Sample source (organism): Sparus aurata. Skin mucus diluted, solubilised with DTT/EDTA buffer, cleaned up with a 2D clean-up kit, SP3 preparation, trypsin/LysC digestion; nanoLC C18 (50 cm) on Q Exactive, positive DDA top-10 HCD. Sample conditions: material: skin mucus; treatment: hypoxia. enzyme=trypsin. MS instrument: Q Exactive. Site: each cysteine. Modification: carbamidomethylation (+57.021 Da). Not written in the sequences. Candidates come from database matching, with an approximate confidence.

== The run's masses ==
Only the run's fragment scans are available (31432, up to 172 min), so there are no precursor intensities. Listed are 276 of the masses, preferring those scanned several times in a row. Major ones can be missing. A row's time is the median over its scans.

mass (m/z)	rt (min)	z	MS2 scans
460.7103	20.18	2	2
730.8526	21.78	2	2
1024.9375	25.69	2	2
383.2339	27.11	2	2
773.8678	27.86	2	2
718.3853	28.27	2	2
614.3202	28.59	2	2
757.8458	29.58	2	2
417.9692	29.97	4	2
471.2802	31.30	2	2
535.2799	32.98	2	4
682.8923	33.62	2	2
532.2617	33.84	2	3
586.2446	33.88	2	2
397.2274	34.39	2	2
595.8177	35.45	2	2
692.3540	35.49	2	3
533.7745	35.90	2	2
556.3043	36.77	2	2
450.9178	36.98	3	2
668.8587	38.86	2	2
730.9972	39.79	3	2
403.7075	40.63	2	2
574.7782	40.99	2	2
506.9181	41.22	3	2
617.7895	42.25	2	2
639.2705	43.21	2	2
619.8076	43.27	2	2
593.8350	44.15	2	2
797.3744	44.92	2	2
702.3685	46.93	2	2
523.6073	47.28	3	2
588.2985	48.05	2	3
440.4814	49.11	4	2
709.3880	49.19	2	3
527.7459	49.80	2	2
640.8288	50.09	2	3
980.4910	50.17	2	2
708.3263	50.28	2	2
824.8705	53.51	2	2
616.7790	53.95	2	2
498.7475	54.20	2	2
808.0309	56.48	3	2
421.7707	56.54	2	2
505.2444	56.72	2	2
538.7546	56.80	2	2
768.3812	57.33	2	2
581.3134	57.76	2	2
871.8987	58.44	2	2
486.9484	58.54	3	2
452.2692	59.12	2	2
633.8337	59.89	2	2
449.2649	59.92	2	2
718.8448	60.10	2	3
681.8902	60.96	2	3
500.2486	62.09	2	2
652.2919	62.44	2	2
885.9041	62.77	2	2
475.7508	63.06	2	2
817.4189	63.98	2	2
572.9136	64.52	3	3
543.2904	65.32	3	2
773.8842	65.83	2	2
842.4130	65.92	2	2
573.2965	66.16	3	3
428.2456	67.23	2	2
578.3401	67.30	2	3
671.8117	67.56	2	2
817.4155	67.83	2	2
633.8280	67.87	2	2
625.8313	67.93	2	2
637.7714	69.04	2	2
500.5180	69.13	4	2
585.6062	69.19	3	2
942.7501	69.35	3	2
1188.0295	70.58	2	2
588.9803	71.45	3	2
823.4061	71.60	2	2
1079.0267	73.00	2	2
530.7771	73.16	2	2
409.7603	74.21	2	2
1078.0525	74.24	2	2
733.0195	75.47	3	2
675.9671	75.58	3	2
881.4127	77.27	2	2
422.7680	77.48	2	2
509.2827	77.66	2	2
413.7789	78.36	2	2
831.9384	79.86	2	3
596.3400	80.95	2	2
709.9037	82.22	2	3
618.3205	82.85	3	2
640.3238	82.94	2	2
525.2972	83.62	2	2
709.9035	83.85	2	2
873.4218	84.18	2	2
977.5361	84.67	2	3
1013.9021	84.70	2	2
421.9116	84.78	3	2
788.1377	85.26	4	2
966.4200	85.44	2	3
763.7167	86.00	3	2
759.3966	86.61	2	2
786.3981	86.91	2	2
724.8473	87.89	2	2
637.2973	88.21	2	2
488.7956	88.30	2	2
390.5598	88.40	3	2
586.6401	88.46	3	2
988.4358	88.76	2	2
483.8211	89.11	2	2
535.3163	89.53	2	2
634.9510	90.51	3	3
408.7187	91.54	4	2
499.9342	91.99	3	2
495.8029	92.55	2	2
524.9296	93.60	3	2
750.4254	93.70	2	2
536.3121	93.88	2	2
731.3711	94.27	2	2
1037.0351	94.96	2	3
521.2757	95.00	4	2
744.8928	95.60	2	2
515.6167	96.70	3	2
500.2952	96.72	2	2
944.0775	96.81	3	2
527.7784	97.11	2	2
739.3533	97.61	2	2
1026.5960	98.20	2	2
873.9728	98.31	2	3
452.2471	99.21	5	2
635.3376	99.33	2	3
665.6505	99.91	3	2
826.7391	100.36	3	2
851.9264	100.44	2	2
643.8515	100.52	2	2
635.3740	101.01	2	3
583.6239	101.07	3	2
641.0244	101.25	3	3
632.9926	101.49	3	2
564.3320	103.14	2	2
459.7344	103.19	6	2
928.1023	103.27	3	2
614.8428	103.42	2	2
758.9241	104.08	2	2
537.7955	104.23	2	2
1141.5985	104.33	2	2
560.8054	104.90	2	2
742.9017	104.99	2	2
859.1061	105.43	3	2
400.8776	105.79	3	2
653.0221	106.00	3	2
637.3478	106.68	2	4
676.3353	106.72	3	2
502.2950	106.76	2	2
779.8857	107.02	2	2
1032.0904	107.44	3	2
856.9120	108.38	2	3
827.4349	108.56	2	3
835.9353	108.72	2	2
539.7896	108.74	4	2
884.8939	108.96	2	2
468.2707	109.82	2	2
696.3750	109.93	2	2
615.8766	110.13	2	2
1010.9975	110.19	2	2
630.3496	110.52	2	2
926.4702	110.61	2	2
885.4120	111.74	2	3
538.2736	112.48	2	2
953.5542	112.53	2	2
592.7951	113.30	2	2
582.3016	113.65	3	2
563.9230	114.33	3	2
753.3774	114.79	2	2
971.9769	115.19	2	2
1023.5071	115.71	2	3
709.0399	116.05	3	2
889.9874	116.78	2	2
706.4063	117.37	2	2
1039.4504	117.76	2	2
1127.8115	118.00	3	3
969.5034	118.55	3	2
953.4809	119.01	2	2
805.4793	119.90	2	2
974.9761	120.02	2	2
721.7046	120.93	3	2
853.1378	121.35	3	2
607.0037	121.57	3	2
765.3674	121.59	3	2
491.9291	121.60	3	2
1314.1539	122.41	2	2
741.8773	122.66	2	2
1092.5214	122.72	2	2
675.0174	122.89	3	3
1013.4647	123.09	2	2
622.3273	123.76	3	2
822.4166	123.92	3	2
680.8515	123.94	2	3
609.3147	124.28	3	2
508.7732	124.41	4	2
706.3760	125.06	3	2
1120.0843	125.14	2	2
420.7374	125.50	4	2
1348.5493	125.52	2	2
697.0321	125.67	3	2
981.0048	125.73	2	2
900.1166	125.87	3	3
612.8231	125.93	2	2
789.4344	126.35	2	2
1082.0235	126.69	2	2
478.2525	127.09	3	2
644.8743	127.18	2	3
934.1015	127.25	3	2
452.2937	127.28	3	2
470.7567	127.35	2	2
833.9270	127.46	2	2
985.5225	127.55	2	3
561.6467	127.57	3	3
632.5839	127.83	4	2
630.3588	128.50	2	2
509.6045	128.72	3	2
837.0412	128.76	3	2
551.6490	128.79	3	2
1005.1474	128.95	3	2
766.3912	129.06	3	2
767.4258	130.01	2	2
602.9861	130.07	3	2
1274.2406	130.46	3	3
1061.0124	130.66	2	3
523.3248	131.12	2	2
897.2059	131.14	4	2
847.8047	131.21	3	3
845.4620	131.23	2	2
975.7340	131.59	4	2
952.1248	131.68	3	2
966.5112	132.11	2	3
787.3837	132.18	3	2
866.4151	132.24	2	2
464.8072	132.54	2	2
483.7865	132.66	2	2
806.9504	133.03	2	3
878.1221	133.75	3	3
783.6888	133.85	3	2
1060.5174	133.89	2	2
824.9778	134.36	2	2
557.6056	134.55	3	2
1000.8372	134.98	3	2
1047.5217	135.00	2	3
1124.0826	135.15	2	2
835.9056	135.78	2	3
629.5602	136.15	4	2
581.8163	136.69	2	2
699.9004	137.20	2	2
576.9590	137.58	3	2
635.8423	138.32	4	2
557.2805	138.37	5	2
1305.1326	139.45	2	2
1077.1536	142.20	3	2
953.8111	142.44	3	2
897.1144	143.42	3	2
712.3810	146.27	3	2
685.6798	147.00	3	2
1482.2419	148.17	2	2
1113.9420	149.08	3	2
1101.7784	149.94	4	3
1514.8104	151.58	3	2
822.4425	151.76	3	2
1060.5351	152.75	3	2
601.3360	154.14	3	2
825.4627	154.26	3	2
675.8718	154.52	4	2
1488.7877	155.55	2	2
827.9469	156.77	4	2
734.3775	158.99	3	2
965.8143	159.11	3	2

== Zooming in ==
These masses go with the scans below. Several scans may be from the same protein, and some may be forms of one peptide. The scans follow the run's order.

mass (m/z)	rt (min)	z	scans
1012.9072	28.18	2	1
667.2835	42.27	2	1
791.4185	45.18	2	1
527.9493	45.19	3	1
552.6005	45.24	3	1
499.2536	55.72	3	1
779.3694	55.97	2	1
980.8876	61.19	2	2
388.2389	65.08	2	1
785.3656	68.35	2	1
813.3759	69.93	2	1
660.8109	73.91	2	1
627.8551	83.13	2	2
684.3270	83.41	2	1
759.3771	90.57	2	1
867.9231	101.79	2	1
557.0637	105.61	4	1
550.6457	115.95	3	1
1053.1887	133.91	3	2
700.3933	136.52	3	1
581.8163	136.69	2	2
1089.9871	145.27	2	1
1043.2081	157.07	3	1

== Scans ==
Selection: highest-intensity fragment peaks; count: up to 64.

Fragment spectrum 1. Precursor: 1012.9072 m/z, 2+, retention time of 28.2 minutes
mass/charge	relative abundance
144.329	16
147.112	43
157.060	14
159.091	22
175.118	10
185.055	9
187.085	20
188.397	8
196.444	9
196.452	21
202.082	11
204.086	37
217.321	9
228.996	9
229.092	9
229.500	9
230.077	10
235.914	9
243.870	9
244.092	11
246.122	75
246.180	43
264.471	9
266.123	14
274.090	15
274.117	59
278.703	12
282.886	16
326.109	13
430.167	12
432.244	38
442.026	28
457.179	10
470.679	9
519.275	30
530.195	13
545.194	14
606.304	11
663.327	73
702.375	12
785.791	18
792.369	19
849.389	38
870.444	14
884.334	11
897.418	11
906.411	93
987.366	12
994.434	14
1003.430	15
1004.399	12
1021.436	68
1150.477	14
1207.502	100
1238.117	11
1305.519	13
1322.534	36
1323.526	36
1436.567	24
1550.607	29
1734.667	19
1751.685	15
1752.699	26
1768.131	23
Likeliest peptide: SWSNNNDGEDGGEGSSGEVK 99%
From: Deoxynucleoside triphosphate triphosphohydrolase SAMHD1 (SAMHD1, A0A671W7M4)
Fragment matches: 147.112 y1, 159.091 immonium W, 202.082 SN internal, 229.092 NN internal, 230.077 ND internal, 244.092 GGE internal, 246.122 a2, 246.180 y2, 274.117 b2, 430.167 SNNN internal, 432.244 y4, 457.179 b4-H2O, 519.275 y5, 606.304 y6, 663.327 y7, 792.369 y8, 849.389 y9, 906.411 y10, 1003.430 y11-H2O, 1021.436 y11, 1150.477 y12, 1207.502 y13, 1322.534 y14, 1323.526 y14 isotope, 1436.567 y15, 1550.607 y16, 1734.667 y18-NH3, 1751.685 y18, 1752.699 y18 isotope

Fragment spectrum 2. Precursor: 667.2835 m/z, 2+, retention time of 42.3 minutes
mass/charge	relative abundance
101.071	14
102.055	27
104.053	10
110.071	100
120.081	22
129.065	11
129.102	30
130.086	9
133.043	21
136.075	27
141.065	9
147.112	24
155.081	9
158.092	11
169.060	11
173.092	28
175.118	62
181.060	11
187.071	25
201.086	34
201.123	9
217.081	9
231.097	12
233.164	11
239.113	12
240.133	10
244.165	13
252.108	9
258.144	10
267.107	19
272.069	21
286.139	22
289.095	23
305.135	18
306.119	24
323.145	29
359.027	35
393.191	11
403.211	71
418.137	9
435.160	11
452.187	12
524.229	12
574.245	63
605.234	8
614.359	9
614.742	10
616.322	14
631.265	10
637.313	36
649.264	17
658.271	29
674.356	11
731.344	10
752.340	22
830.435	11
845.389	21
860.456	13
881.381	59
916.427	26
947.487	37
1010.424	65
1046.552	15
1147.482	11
Likeliest peptide: no peptide assigned

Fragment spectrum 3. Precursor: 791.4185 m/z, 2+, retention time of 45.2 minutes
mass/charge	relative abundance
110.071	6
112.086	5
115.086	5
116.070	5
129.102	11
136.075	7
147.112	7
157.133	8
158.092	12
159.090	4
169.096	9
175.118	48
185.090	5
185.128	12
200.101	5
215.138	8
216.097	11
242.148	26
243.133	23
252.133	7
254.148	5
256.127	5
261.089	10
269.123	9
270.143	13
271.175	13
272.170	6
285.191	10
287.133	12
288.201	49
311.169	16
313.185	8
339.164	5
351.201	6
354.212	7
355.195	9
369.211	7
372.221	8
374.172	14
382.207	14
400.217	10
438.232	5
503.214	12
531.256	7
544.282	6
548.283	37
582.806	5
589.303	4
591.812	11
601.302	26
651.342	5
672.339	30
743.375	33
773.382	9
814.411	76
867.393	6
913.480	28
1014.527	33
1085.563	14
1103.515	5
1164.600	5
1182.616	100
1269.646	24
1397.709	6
Likeliest peptide: LAGASPATVAAAGGGASPR 99%
From: Protein flightless-1 homolog (FLII, A0A671WMV8)
Fragment matches: 112.086 immonium R-NH3, 157.133 a2, 158.092 y1-NH3, 169.096 PA internal, 175.118 y1, 185.090 SP internal, 185.128 b2, 200.101 AGA internal, 216.097 GAS internal, 242.148 b3, 252.133 PAT-H2O internal, 256.127 ASP internal, 270.143 PAT internal, 272.170 y2, 285.191 a4, 287.133 AGAS internal, 313.185 b4, 369.211 PATV internal, 372.221 a5, 382.207 b5-H2O, 400.217 b5, 544.282 y6, 582.806 y14-H2O(2+), 591.812 y14(2+), 601.302 y7, 651.342 b8-H2O, 672.339 y8, 743.375 y9, 814.411 y10, 913.480 y11, 1014.527 y12, 1085.563 y13, 1164.600 y14-H2O, 1182.616 y14, 1269.646 y15, 1397.709 y17

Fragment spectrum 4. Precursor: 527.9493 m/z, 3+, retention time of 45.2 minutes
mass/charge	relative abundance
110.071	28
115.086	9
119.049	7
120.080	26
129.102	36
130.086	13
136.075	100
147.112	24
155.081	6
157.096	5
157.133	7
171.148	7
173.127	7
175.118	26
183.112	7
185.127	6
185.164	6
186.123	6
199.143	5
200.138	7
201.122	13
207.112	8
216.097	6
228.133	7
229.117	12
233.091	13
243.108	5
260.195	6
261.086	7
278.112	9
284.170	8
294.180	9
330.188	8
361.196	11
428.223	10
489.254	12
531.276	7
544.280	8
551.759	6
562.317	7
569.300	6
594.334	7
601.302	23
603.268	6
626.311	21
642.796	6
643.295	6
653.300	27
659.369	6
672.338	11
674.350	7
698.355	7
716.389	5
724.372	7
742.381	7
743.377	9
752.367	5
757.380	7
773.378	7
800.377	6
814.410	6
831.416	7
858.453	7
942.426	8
Same neutral mass as scan 3, at another charge and at about the same time. The peaks in common include scan 3's b2, y1, y6, y7, y8, y9 and y10.
Likeliest peptide: LAGASPATVAAAGGGASPR 90%
From: Protein flightless-1 homolog (FLII, A0A671WMV8)
Fragment matches: 157.133 a2, 175.118 y1, 185.127 b2, 207.112 y4-NH3(2+), 544.280 y6, 601.302 y7, 672.338 y8, 743.377 y9, 814.410 y10

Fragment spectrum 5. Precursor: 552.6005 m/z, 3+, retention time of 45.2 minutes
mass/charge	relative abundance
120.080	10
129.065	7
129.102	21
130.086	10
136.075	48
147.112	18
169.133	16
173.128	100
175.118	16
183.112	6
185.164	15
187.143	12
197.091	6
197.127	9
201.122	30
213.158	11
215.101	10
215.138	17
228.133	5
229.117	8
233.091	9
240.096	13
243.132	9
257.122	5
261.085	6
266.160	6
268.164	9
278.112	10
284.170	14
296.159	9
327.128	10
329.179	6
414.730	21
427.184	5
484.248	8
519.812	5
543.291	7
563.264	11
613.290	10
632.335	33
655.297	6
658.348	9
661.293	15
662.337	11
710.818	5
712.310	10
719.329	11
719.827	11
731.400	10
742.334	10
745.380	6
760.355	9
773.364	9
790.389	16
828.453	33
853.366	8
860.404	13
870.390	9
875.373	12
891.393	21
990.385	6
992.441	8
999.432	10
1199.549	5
Likeliest peptide: SLQQSLEQEEAEHK 99%
From: Rho-associated protein kinase 2 (ROCK2, A0A671WEK3)
Fragment matches: 129.102 y1-H2O, 130.086 y1-NH3, 147.112 y1, 173.128 a2, 183.112 b2-H2O, 201.122 b2, 266.160 y2-H2O, 284.170 y2, 329.179 b3, 427.184 y7-NH3(2+), 484.248 y4, 613.290 y5, 655.297 y11-H2O(2+), 719.329 y12-H2O(2+), 719.827 y12-NH3(2+), 742.334 y6, 853.366 y7-NH3, 870.390 y7, 999.432 y8, 1199.549 y10

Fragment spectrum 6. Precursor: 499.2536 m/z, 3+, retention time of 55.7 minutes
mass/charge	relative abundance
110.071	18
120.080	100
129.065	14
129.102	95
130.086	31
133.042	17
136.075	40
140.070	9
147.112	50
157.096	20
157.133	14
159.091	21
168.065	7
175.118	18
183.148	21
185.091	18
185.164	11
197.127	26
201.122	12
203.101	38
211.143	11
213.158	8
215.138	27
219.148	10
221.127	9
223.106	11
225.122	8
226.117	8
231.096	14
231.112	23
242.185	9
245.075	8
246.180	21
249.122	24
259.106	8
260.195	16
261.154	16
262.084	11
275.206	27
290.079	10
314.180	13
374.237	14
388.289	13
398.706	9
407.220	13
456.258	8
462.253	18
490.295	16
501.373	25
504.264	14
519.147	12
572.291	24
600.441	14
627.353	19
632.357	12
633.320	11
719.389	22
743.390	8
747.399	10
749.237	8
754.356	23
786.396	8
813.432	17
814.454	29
Likeliest peptide: TECENDFVLIKK 99%
From: Cytoskeletal type II keratin 8 (A0A1S6JYS2)
Fragment matches: 120.080 immonium F, 129.102 y1-H2O, 130.086 y1-NH3, 133.042 immonium C(cam), 147.112 y1, 203.101 a2, 231.096 b2, 275.206 y2, 388.289 y3, 501.373 y4, 519.147 CEND internal, 600.441 y5, 749.237 b6

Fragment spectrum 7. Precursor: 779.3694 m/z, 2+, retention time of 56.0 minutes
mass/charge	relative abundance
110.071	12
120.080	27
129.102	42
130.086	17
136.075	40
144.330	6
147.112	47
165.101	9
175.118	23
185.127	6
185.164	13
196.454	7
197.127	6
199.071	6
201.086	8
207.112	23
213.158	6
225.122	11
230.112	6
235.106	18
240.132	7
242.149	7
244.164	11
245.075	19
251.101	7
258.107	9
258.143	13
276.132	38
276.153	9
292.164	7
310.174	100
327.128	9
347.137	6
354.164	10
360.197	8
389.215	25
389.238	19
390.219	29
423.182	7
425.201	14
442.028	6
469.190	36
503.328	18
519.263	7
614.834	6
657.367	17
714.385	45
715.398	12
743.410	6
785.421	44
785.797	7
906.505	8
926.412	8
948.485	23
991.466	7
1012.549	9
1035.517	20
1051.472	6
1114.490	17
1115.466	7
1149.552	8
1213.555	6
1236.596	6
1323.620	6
Likeliest peptide: SFSSNSYAGPSINAR 99%
From: Cytoskeletal type II keratin 8 (A0A1S6JYS2)
Fragment matches: 120.080 immonium F, 136.075 immonium Y, 175.118 y1, 207.112 a2, 235.106 b2, 360.197 y3, 657.367 y6, 714.385 y7, 785.421 y8, 948.485 y9, 1035.517 y10, 1149.552 y11, 1236.596 y12, 1323.620 y13

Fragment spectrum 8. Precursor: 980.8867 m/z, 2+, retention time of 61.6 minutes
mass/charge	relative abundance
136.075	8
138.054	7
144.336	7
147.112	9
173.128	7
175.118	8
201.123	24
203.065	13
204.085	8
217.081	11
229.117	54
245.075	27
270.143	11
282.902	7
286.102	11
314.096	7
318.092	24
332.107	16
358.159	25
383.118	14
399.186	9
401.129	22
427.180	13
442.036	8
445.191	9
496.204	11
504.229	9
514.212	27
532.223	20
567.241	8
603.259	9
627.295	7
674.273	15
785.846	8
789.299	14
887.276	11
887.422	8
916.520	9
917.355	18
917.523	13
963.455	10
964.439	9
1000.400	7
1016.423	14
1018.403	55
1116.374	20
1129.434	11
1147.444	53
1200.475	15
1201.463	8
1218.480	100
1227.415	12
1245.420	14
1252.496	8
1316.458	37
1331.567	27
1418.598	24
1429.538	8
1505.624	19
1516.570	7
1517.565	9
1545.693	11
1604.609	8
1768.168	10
Likeliest peptide: IDESSLAETQDREADS[Phospho]D 98%
From: START domain-containing protein 10 (STARD10, A0A671VT45)
Fragment matches: 201.123 a2, 203.065 y2-H3PO4, 217.081 ES internal, 229.117 b2, 245.075 DE internal, 314.096 DES-H2O internal, 318.092 y3-H3PO4, 332.107 DES internal, 358.159 b3, 427.180 b4-H2O, 445.191 b4, 504.229 a5, 514.212 b5-H2O, 532.223 b5, 627.295 b6-H2O, 674.273 y6-H3PO4, 789.299 y7-H3PO4, 887.276 y7, 917.355 y8-H3PO4, 1018.403 y9-H3PO4, 1116.374 y9, 1147.444 y10-H3PO4, 1218.480 y11-H3PO4, 1227.415 y10-H2O, 1245.420 y10, 1316.458 y11, 1331.567 y12-H3PO4, 1418.598 y13-H3PO4, 1429.538 y12, 1505.624 y14-H3PO4, 1516.570 y13, 1517.565 y13 isotope, 1545.693 b14

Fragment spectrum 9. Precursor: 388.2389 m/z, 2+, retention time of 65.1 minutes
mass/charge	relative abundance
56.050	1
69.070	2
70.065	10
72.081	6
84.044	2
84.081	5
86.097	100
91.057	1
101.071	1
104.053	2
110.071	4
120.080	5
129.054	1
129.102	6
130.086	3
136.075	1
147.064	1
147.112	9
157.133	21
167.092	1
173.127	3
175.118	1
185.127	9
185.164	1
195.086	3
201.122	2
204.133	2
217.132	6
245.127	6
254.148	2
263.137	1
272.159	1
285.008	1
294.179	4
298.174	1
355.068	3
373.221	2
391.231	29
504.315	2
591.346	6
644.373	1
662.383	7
Likeliest peptide: LASLPFK 99%
From: NTF2-related export protein (LOC115578888, A0A671U1T9)
Fragment matches: 70.065 immonium P, 84.081 immonium K-NH3, 86.097 immonium L/I, 120.080 immonium F, 129.102 y1-H2O, 130.086 y1-NH3, 147.112 y1, 157.133 a2, 173.127 SL-CO internal, 185.127 b2, 201.122 SL internal, 217.132 PF-CO internal, 245.127 PF internal, 254.148 b3-H2O, 272.159 b3, 294.179 y2, 298.174 SLP internal, 373.221 y3-H2O, 391.231 y3, 504.315 y4, 591.346 y5, 644.373 y6-H2O, 662.383 y6

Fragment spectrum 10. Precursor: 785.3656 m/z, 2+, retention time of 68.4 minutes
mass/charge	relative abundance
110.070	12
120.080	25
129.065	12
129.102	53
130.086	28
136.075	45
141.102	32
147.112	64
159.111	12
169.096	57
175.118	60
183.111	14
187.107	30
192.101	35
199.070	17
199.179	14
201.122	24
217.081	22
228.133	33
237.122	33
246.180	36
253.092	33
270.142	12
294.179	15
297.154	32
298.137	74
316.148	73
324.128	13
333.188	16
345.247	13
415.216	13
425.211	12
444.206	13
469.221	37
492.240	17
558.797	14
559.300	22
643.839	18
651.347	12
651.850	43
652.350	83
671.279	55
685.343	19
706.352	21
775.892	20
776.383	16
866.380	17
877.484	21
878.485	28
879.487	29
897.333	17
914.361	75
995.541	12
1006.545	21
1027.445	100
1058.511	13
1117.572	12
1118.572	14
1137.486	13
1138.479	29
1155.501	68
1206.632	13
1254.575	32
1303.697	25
Likeliest peptide: VSEVQLQDSDYMR 99%
From: Deoxynucleoside triphosphate triphosphohydrolase SAMHD1 (SAMHD1, A0A671W7M4)
Fragment matches: 136.075 immonium Y, 159.111 a2, 169.096 b2-H2O, 175.118 y1, 187.107 b2, 199.070 SE-H2O internal, 217.081 SE internal, 228.133 VQ internal, 298.137 b3-H2O, 316.148 b3, 415.216 b4, 444.206 SEVQ internal, 469.221 y3, 671.279 y5, 897.333 y7-NH3, 914.361 y7, 1027.445 y8, 1137.486 y9-H2O, 1138.479 y9-NH3, 1155.501 y9, 1254.575 y10

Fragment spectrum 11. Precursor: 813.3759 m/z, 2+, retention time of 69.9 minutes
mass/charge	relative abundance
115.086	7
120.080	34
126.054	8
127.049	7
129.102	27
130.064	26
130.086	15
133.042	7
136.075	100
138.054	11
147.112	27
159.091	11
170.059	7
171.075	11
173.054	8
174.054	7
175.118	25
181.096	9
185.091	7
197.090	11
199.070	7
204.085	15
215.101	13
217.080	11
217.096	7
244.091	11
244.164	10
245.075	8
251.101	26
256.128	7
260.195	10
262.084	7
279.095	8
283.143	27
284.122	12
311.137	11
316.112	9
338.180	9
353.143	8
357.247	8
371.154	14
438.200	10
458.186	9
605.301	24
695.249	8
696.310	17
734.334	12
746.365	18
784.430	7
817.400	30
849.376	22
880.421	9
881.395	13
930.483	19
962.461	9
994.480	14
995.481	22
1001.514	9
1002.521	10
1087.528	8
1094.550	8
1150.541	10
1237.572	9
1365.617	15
Likeliest peptide: [Acetyl]-ATSSSSTLEEDESLK 99%
From: Protein kinase, cAMP-dependent, regulatory, type I, beta (PRKAR1B, A0A671Y5V5)
Fragment matches: 129.102 y1-H2O, 130.086 y1-NH3, 147.112 y1, 197.090 b2-H2O, 215.101 b2, 260.195 y2, 284.122 b3-H2O, 371.154 b4-H2O, 458.186 b5-H2O, 849.376 y7, 962.461 y8, 1150.541 y10, 1237.572 y11

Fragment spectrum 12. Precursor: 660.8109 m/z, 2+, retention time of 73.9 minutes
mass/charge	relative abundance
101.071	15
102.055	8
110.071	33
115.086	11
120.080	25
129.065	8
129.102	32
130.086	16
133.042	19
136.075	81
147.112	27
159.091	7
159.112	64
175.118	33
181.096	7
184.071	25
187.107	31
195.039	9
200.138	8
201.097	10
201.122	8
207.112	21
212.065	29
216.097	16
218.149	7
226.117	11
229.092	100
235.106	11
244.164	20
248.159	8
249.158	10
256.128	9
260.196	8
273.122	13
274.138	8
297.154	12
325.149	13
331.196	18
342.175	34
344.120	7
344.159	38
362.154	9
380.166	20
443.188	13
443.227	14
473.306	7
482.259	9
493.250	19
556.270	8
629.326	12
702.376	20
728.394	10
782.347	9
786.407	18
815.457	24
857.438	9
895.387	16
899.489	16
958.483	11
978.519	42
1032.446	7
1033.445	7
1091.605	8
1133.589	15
Likeliest peptide: TNM[Oxidation]TEVFSFTK 90%
From: Bryoporin-like (LOC115571286, A0A671XID9)
Fragment matches: 102.055 immonium E, 120.080 immonium F, 129.102 y1-H2O, 130.086 y1-NH3, 147.112 y1, 216.097 b2, 248.159 y2, 482.259 y4, 629.326 y5, 728.394 y6, 857.438 y7, 958.483 y8
Further peaks fit a co-eluting peptide: NNIYINDNVLK (2+, m/z 660.35): 229.092 b2, 260.196 y2, 342.175 b3, 473.306 y4, 702.376 y6, 815.457 y7, 978.519 y8, 1091.605 y9

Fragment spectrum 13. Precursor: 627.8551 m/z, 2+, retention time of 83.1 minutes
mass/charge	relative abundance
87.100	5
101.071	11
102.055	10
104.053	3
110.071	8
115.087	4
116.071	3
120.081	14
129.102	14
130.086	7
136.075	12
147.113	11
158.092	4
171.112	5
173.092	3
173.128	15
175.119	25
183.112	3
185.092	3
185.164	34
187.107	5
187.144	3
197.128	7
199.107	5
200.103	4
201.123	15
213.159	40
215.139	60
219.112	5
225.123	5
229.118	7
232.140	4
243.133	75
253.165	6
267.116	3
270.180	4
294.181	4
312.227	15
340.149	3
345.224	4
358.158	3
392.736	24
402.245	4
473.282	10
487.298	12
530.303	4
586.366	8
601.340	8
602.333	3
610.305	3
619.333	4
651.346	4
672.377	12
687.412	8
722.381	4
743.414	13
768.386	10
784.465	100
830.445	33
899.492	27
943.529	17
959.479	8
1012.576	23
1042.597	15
Likeliest peptide: LEIDPTIQAVR 99%
From: Cytoskeletal type II keratin 8 (A0A1S6JYS2)
Fragment matches: 101.071 immonium Q, 102.055 immonium E, 158.092 y1-NH3, 171.112 AV internal, 175.119 y1, 199.107 PT internal, 200.103 QA internal, 201.123 ID-CO internal, 215.139 a2, 225.123 b2-H2O, 229.118 ID internal, 243.133 b2, 340.149 EID-H2O internal, 345.224 y3, 358.158 EID internal, 392.736 y7(2+), 473.282 y4, 586.366 y5, 687.412 y6, 784.465 y7, 899.492 y8, 1012.576 y9

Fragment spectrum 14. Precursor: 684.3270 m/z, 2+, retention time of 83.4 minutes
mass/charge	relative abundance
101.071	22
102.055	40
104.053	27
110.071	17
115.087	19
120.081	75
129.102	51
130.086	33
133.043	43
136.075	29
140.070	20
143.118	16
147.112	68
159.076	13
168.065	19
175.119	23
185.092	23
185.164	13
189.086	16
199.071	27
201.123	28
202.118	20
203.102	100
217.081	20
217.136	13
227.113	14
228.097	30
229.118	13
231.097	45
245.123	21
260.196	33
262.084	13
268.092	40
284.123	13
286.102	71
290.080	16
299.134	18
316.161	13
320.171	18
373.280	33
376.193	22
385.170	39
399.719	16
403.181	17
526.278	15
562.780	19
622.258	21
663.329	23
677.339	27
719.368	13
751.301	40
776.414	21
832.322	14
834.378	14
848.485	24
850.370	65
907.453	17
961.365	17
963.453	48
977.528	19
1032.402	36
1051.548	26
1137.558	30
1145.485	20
Relative to scan 6, this peptide measures about 128.10 Da lighter. Recurring here: scan 6's b2 and y1. Shifted by that mass: scan 6's y3 to 260.196 (y2 here), y4 to 373.280 (y3 here).
Likeliest peptide: TECENDFVLIK 99%
From: Cytoskeletal type II keratin 8 (A0A1S6JYS2)
Fragment matches: 102.055 immonium E, 120.081 immonium F, 129.102 y1-H2O, 130.086 y1-NH3, 133.043 immonium C(cam), 147.112 y1, 203.102 a2, 231.097 b2, 260.196 y2, 373.280 y3, 848.485 y7, 977.528 y8, 1137.558 y9

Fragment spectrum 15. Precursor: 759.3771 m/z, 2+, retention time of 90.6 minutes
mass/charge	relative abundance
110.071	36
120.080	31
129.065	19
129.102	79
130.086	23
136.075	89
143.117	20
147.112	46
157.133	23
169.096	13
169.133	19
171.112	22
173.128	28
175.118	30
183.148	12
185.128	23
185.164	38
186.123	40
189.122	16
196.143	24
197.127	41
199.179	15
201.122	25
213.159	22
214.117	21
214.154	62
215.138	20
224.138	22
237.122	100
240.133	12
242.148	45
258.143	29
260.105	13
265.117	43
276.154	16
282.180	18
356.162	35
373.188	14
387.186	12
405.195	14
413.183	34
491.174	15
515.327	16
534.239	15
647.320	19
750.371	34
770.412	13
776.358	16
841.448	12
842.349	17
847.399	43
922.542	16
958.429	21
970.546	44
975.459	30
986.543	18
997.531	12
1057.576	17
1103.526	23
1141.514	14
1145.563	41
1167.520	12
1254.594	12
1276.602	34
Likeliest peptide: QLMGLQAELEEEK 99%
From: Rho-associated protein kinase 2 (ROCK2, A0A671WEK3)
Fragment matches: 129.102 y1-H2O, 130.086 y1-NH3, 147.112 y1, 214.154 a2, 224.138 b2-H2O, 242.148 b2, 258.143 y2-H2O, 276.154 y2, 356.162 b3-NH3, 373.188 b3, 387.186 y3-H2O, 405.195 y3, 413.183 b4-NH3, 534.239 y4, 647.320 y5, 750.371 parent-H2O(2+), 776.358 y6, 847.399 y7, 958.429 y8-NH3, 975.459 y8, 1145.563 y10, 1276.602 y11
Further peaks fit a co-eluting peptide: TYINGKPDYDYGL (2+, m/z 759.86): 189.122 y2, 265.117 b2, 842.349 y7, 1141.514 y10, 1167.520 b10, 1254.594 y11

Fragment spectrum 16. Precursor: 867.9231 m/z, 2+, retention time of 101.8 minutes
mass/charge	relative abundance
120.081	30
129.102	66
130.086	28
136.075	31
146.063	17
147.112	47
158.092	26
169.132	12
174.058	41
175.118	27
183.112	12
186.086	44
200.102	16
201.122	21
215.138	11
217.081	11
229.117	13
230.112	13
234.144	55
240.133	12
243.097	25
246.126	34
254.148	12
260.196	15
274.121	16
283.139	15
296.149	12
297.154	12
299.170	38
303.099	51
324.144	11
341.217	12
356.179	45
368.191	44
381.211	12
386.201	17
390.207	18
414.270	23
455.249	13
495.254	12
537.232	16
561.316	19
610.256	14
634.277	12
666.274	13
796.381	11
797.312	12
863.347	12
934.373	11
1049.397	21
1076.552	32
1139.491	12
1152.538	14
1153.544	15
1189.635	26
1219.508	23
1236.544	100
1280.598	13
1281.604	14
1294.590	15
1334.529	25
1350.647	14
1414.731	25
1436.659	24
Likeliest peptide: NAISLPYLNDEDTNR 90%
From: CDC42 effector protein 4 (CDC42EP4, A0A671WL89)
Fragment matches: 136.075 immonium Y, 158.092 a2, 175.118 y1, 186.086 b2, 299.170 b3, 368.191 b4-H2O, 386.201 b4, 390.207 y3, 610.256 y10-NH3(2+), 634.277 y5, 863.347 y7, 1139.491 y9, 1219.508 y10-NH3, 1236.544 y10, 1436.659 y12

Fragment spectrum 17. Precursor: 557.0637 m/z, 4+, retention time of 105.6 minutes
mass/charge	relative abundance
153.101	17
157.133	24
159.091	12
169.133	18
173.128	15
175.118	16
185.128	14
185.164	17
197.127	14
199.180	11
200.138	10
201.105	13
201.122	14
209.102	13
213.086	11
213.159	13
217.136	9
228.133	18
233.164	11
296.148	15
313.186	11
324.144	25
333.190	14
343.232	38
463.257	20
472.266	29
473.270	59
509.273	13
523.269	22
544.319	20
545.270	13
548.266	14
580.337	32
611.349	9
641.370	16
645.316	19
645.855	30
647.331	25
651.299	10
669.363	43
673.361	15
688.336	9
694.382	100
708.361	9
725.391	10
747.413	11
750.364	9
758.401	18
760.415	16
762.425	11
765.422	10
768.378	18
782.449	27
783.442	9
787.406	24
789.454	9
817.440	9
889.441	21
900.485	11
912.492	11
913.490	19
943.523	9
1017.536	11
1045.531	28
Likeliest peptide: no reliable match
Several fragments fit a peptide of similar m/z: HWPFTVINEGSRPK (3+, m/z 556.63): 324.144 b2, 544.319 y5, 673.361 y6, 768.378 b6, 787.406 y7, 900.485 y8

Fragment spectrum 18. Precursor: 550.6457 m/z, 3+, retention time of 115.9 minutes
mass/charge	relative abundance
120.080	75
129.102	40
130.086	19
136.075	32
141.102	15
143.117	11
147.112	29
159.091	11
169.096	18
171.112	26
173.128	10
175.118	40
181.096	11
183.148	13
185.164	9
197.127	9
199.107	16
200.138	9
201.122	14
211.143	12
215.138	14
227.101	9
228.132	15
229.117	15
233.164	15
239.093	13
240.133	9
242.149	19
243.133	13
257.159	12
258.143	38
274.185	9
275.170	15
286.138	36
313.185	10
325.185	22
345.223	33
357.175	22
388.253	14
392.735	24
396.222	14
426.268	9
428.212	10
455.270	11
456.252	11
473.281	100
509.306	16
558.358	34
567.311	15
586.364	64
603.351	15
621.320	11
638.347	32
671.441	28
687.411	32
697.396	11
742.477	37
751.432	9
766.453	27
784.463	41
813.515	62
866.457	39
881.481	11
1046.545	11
Against scan 13, the neutral mass is about 395.22 Da heavier. Shared peaks include that scan's y1, y3, y4, y5, y6, y7 and y7(2+). Shifted by that mass: that scan's b2 to 638.347 (b6 here).
Likeliest peptide: APLNLEIDPTIQAVR 99%
From: Cytoskeletal type II keratin 8 (A0A1S6JYS2)
Fragment matches: 141.102 a2, 143.117 AV-CO internal, 169.096 b2, 171.112 AV internal, 175.118 y1, 181.096 PT-H2O internal, 183.148 PL-CO internal, 197.127 TI-H2O internal, 199.107 PT internal, 200.138 LN-CO internal, 201.122 ID-CO internal, 211.143 PL internal, 215.138 TI internal, 228.132 LN internal, 229.117 ID internal, 242.149 IQ internal, 243.133 LE internal, 257.159 y2-NH3, 274.185 y2, 313.185 IQA internal, 325.185 PLN internal, 345.223 y3, 357.175 NLE internal, 392.735 y7(2+), 396.222 b4, 455.270 y4-H2O, 456.252 y4-NH3, 473.281 y4, 509.306 b5, 567.311 PLNLE internal, 586.364 y5, 621.320 b6-NH3, 638.347 b6, 687.411 y6, 751.432 b7, 766.453 y7-H2O, 784.463 y7, 866.457 b8, 881.481 y8-H2O, 1046.545 b10-H2O

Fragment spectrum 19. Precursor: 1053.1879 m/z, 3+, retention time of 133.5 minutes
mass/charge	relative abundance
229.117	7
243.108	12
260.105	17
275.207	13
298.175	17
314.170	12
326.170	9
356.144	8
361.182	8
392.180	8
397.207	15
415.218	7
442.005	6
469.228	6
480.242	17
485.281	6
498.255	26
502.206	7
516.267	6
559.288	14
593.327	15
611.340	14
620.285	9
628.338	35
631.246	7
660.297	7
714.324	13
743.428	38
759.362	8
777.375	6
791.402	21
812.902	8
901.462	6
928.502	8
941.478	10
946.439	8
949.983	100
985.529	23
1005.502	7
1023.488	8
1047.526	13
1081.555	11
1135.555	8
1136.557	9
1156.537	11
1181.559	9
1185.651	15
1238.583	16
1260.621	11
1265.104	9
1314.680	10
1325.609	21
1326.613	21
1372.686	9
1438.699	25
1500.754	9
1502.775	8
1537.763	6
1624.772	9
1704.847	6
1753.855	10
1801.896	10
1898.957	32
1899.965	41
Likeliest peptide: AEITTIMQNQEPPGFWESLGGQPEEIKK 99%
From: Protein flightless-1 homolog (FLII, A0A671WMV8)
Fragment matches: 243.108 QN internal, 260.105 MQ internal, 275.207 y2, 314.170 b3, 356.144 PEE internal, 397.207 b4-H2O, 415.218 b4, 469.228 PEEI internal, 498.255 b5-H2O, 502.206 MQNQ internal, 516.267 b5, 593.327 y11(2+), 611.340 b6-H2O, 714.324 PPGFWE internal, 743.428 y6, 901.462 y16(2+), 928.502 y8, 941.478 y17-NH3(2+), 949.983 y17(2+), 985.529 y9, 1005.502 y18-H2O(2+), 1135.555 y20(2+), 1185.651 y11, 1265.104 y22(2+), 1314.680 y12, 1500.754 y13, 1704.847 y15, 1801.896 y16, 1898.957 y17, 1899.965 y17 isotope

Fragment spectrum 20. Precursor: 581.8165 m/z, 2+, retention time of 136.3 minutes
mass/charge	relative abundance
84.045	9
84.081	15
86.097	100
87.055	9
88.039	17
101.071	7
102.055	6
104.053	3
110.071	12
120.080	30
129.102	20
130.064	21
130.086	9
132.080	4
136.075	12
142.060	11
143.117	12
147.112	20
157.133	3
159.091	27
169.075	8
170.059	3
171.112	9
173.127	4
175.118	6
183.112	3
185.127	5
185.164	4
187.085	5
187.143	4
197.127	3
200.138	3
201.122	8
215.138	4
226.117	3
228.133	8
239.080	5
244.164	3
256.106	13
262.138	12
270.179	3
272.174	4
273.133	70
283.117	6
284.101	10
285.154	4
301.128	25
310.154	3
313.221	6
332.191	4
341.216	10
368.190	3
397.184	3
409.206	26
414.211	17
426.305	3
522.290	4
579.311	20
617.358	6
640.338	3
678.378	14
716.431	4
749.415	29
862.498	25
Likeliest peptide: NWLAVGIFDK 99%
From: Bryoporin-like (LOC115571286, A0A671XID9)
Fragment matches: 84.081 immonium K-NH3, 86.097 immonium L/I, 87.055 a1, 88.039 immonium D, 120.080 immonium F, 129.102 y1-H2O, 130.086 y1-NH3, 143.117 AV-CO internal, 147.112 y1, 157.133 LA-CO internal, 159.091 immonium W, 171.112 AV internal, 185.127 LA internal, 228.133 AVG internal, 262.138 y2, 270.179 VGI internal, 273.133 a2, 283.117 b2-H2O, 284.101 b2-NH3, 301.128 b2, 341.216 LAVG internal, 397.184 b3-NH3, 409.206 y3, 414.211 b3, 522.290 y4, 579.311 y5, 678.378 y6, 749.415 y7, 862.498 y8

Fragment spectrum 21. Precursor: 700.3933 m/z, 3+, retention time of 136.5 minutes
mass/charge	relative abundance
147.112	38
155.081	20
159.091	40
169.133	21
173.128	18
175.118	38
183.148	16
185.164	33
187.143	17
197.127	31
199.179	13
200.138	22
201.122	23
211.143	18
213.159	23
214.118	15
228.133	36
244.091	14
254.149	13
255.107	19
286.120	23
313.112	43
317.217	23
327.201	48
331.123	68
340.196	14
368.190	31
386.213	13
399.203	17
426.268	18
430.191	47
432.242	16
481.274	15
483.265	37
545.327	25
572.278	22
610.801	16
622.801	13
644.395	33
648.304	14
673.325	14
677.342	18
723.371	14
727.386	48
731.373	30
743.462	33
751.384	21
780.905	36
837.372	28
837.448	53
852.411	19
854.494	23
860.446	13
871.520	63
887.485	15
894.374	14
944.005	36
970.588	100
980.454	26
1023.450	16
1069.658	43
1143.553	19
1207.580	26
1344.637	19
Likeliest peptide: LVNVLVQLPLSGDREFSGR 90%
From: Dual E2 ubiquitin-conjugating enzyme/E3 ubiquitin-protein ligase BIRC6 (BIRC6, A0A671VE82)
Fragment matches: 175.118 y1, 185.164 a2, 213.159 b2, 327.201 b3, 426.268 b4, 610.801 y11(2+), 731.373 y13(2+), 751.384 y6, 780.905 y14(2+), 837.448 y15(2+), 944.005 y17(2+)

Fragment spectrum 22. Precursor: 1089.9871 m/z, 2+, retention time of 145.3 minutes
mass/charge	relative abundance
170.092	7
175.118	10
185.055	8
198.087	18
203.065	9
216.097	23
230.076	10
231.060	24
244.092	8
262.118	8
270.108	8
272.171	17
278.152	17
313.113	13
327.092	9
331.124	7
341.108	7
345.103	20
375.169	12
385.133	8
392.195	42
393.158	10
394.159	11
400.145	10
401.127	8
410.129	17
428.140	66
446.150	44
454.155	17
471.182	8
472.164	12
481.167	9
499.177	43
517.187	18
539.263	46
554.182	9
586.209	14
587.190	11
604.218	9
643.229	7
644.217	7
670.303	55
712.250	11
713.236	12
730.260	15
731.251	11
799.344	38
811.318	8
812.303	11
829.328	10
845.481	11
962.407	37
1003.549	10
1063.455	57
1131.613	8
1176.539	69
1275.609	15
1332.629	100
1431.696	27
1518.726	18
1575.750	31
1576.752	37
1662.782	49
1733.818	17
Likeliest peptide: DDNTASGAVGVLTYEM[Oxidation]FNMK 90%
From: Bryoporin-like (LOC115571286, A0A671XID9)
Fragment matches: 198.087 ASG-H2O internal, 203.065 a2, 216.097 ASG internal, 231.060 b2, 278.152 y2, 313.113 DNT-H2O internal, 327.092 b3-H2O, 331.124 DNT internal, 345.103 b3, 375.169 y3-NH3, 392.195 y3, 393.158 FNM internal, 394.159 TYE internal, 428.140 b4-H2O, 446.150 b4, 499.177 b5-H2O, 517.187 b5, 539.263 y4, 586.209 b6-H2O, 587.190 b6-NH3, 604.218 b6, 643.229 b7-H2O, 644.217 b7-NH3, 1518.726 y13, 1575.750 y14, 1576.752 y14 isotope, 1662.782 y15, 1733.818 y16

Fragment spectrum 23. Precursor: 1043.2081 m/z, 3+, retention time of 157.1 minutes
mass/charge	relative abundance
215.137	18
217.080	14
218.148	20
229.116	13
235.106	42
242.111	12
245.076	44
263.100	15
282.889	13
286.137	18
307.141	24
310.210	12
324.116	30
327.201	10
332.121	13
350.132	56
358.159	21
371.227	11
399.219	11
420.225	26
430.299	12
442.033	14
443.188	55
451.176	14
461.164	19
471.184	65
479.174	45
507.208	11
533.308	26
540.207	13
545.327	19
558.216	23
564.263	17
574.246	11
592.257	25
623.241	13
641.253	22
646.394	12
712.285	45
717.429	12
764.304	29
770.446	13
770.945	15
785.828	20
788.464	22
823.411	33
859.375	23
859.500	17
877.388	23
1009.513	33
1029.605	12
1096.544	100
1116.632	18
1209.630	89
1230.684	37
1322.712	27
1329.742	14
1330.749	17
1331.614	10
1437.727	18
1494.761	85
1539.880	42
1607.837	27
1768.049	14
Likeliest peptide: [Gln->pyro-Glu]-QPDFSTASATILDEEPIVNSGLAAALLLCK 90%
From: Spliceosome associated factor 1, recruiter of U4/U6.U5 tri-snRNP (sart1, A0A671YAQ5)
Fragment matches: 307.141 y2, 310.210 PIV internal, 324.116 b3, 327.201 IVN internal, 358.159 LDE internal, 420.225 y3, 443.188 a4, 451.176 DFST internal, 471.184 b4, 533.308 y4, 540.207 b5-H2O, 558.216 b5, 641.253 b6-H2O, 646.394 y5, 712.285 b7-H2O, 717.429 y6, 770.446 y15(2+), 770.945 y15(2+) isotope, 788.464 y7, 859.500 y8, 1029.605 y10, 1116.632 y11, 1230.684 y12, 1329.742 y13, 1330.749 y13 isotope, 1539.880 y15
Further peaks fit a co-eluting peptide: SFDELGDIISSVYDDLVAK (2+, m/z 1043.52): 218.148 y2, 235.106 b2, 350.132 b3, 430.299 y4, 479.174 b4, 545.327 y5, 592.257 b5, 764.304 b7, 823.411 y7, 877.388 b8, 1009.513 y9, 1096.544 y10, 1209.630 y11, 1322.712 y12, 1494.761 y14, 1607.837 y15

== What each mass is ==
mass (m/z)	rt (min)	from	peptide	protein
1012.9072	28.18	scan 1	SWSNNNDGEDGGEGSSGEVK	SAMHD1
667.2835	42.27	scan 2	unassigned	-
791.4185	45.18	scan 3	LAGASPATVAAAGGGASPR	FLII
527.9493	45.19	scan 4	LAGASPATVAAAGGGASPR	FLII
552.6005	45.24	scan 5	SLQQSLEQEEAEHK	ROCK2
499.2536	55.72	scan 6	TECENDFVLIKK	Cytoskeletal type II keratin 8 (A0A1S6JYS2)
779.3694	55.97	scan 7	SFSSNSYAGPSINAR	Cytoskeletal type II keratin 8 (A0A1S6JYS2)
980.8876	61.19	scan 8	IDESSLAETQDREADS[Phospho]D	STARD10
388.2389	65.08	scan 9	LASLPFK	NTF2-related export protein (A0A671U1T9)
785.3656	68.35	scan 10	VSEVQLQDSDYMR	SAMHD1
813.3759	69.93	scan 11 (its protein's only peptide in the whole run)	[Acetyl]-ATSSSSTLEEDESLK	PRKAR1B (rests on one peptide)
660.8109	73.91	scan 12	TNM[Oxidation]TEVFSFTK	Bryoporin-like (A0A671XID9)
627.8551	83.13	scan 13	LEIDPTIQAVR	Cytoskeletal type II keratin 8 (A0A1S6JYS2)
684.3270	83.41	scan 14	TECENDFVLIK	Cytoskeletal type II keratin 8 (A0A1S6JYS2)
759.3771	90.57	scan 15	QLMGLQAELEEEK	ROCK2
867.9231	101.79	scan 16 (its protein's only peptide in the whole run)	NAISLPYLNDEDTNR	CDC42EP4 (rests on one peptide)
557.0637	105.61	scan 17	unassigned	-
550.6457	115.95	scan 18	APLNLEIDPTIQAVR	Cytoskeletal type II keratin 8 (A0A1S6JYS2)
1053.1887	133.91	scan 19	AEITTIMQNQEPPGFWESLGGQPEEIKK	FLII
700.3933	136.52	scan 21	LVNVLVQLPLSGDREFSGR	BIRC6
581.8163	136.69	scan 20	NWLAVGIFDK	Bryoporin-like (A0A671XID9)
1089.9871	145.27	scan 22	DDNTASGAVGVLTYEM[Oxidation]FNMK	Bryoporin-like (A0A671XID9)
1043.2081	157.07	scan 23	[Gln->pyro-Glu]-QPDFSTASATILDEEPIVNSGLAAALLLCK	sart1

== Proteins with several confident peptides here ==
- Scans 1 and 10: 2 peptides of Deoxynucleoside triphosphate triphosphohydrolase SAMHD1 (SAMHD1, A0A671W7M4). These scans cover residues 25-37 and 592-611 of its 626 residues.
- Scans 3, 4 and 19: 2 peptides of Protein flightless-1 homolog (FLII, A0A671WMV8). These scans cover residues 402-420 and 686-713 of its 1260 residues.
- Scans 5 and 15: 2 peptides of Rho-associated protein kinase 2 (ROCK2, A0A671WEK3). These scans cover residues 612-624 and 689-702 of its 1488 residues.
- Scans 6, 7, 13, 14 and 18: 5 peptides of Cytoskeletal type II keratin 8 (A0A1S6JYS2). These scans cover residues 19-33, 104-118 and 217-228 of its 540 residues.
- Scans 12, 20 and 22: 3 peptides of Bryoporin-like (LOC115571286, A0A671XID9). These scans cover residues 53-83 and 106-115 of its 174 residues.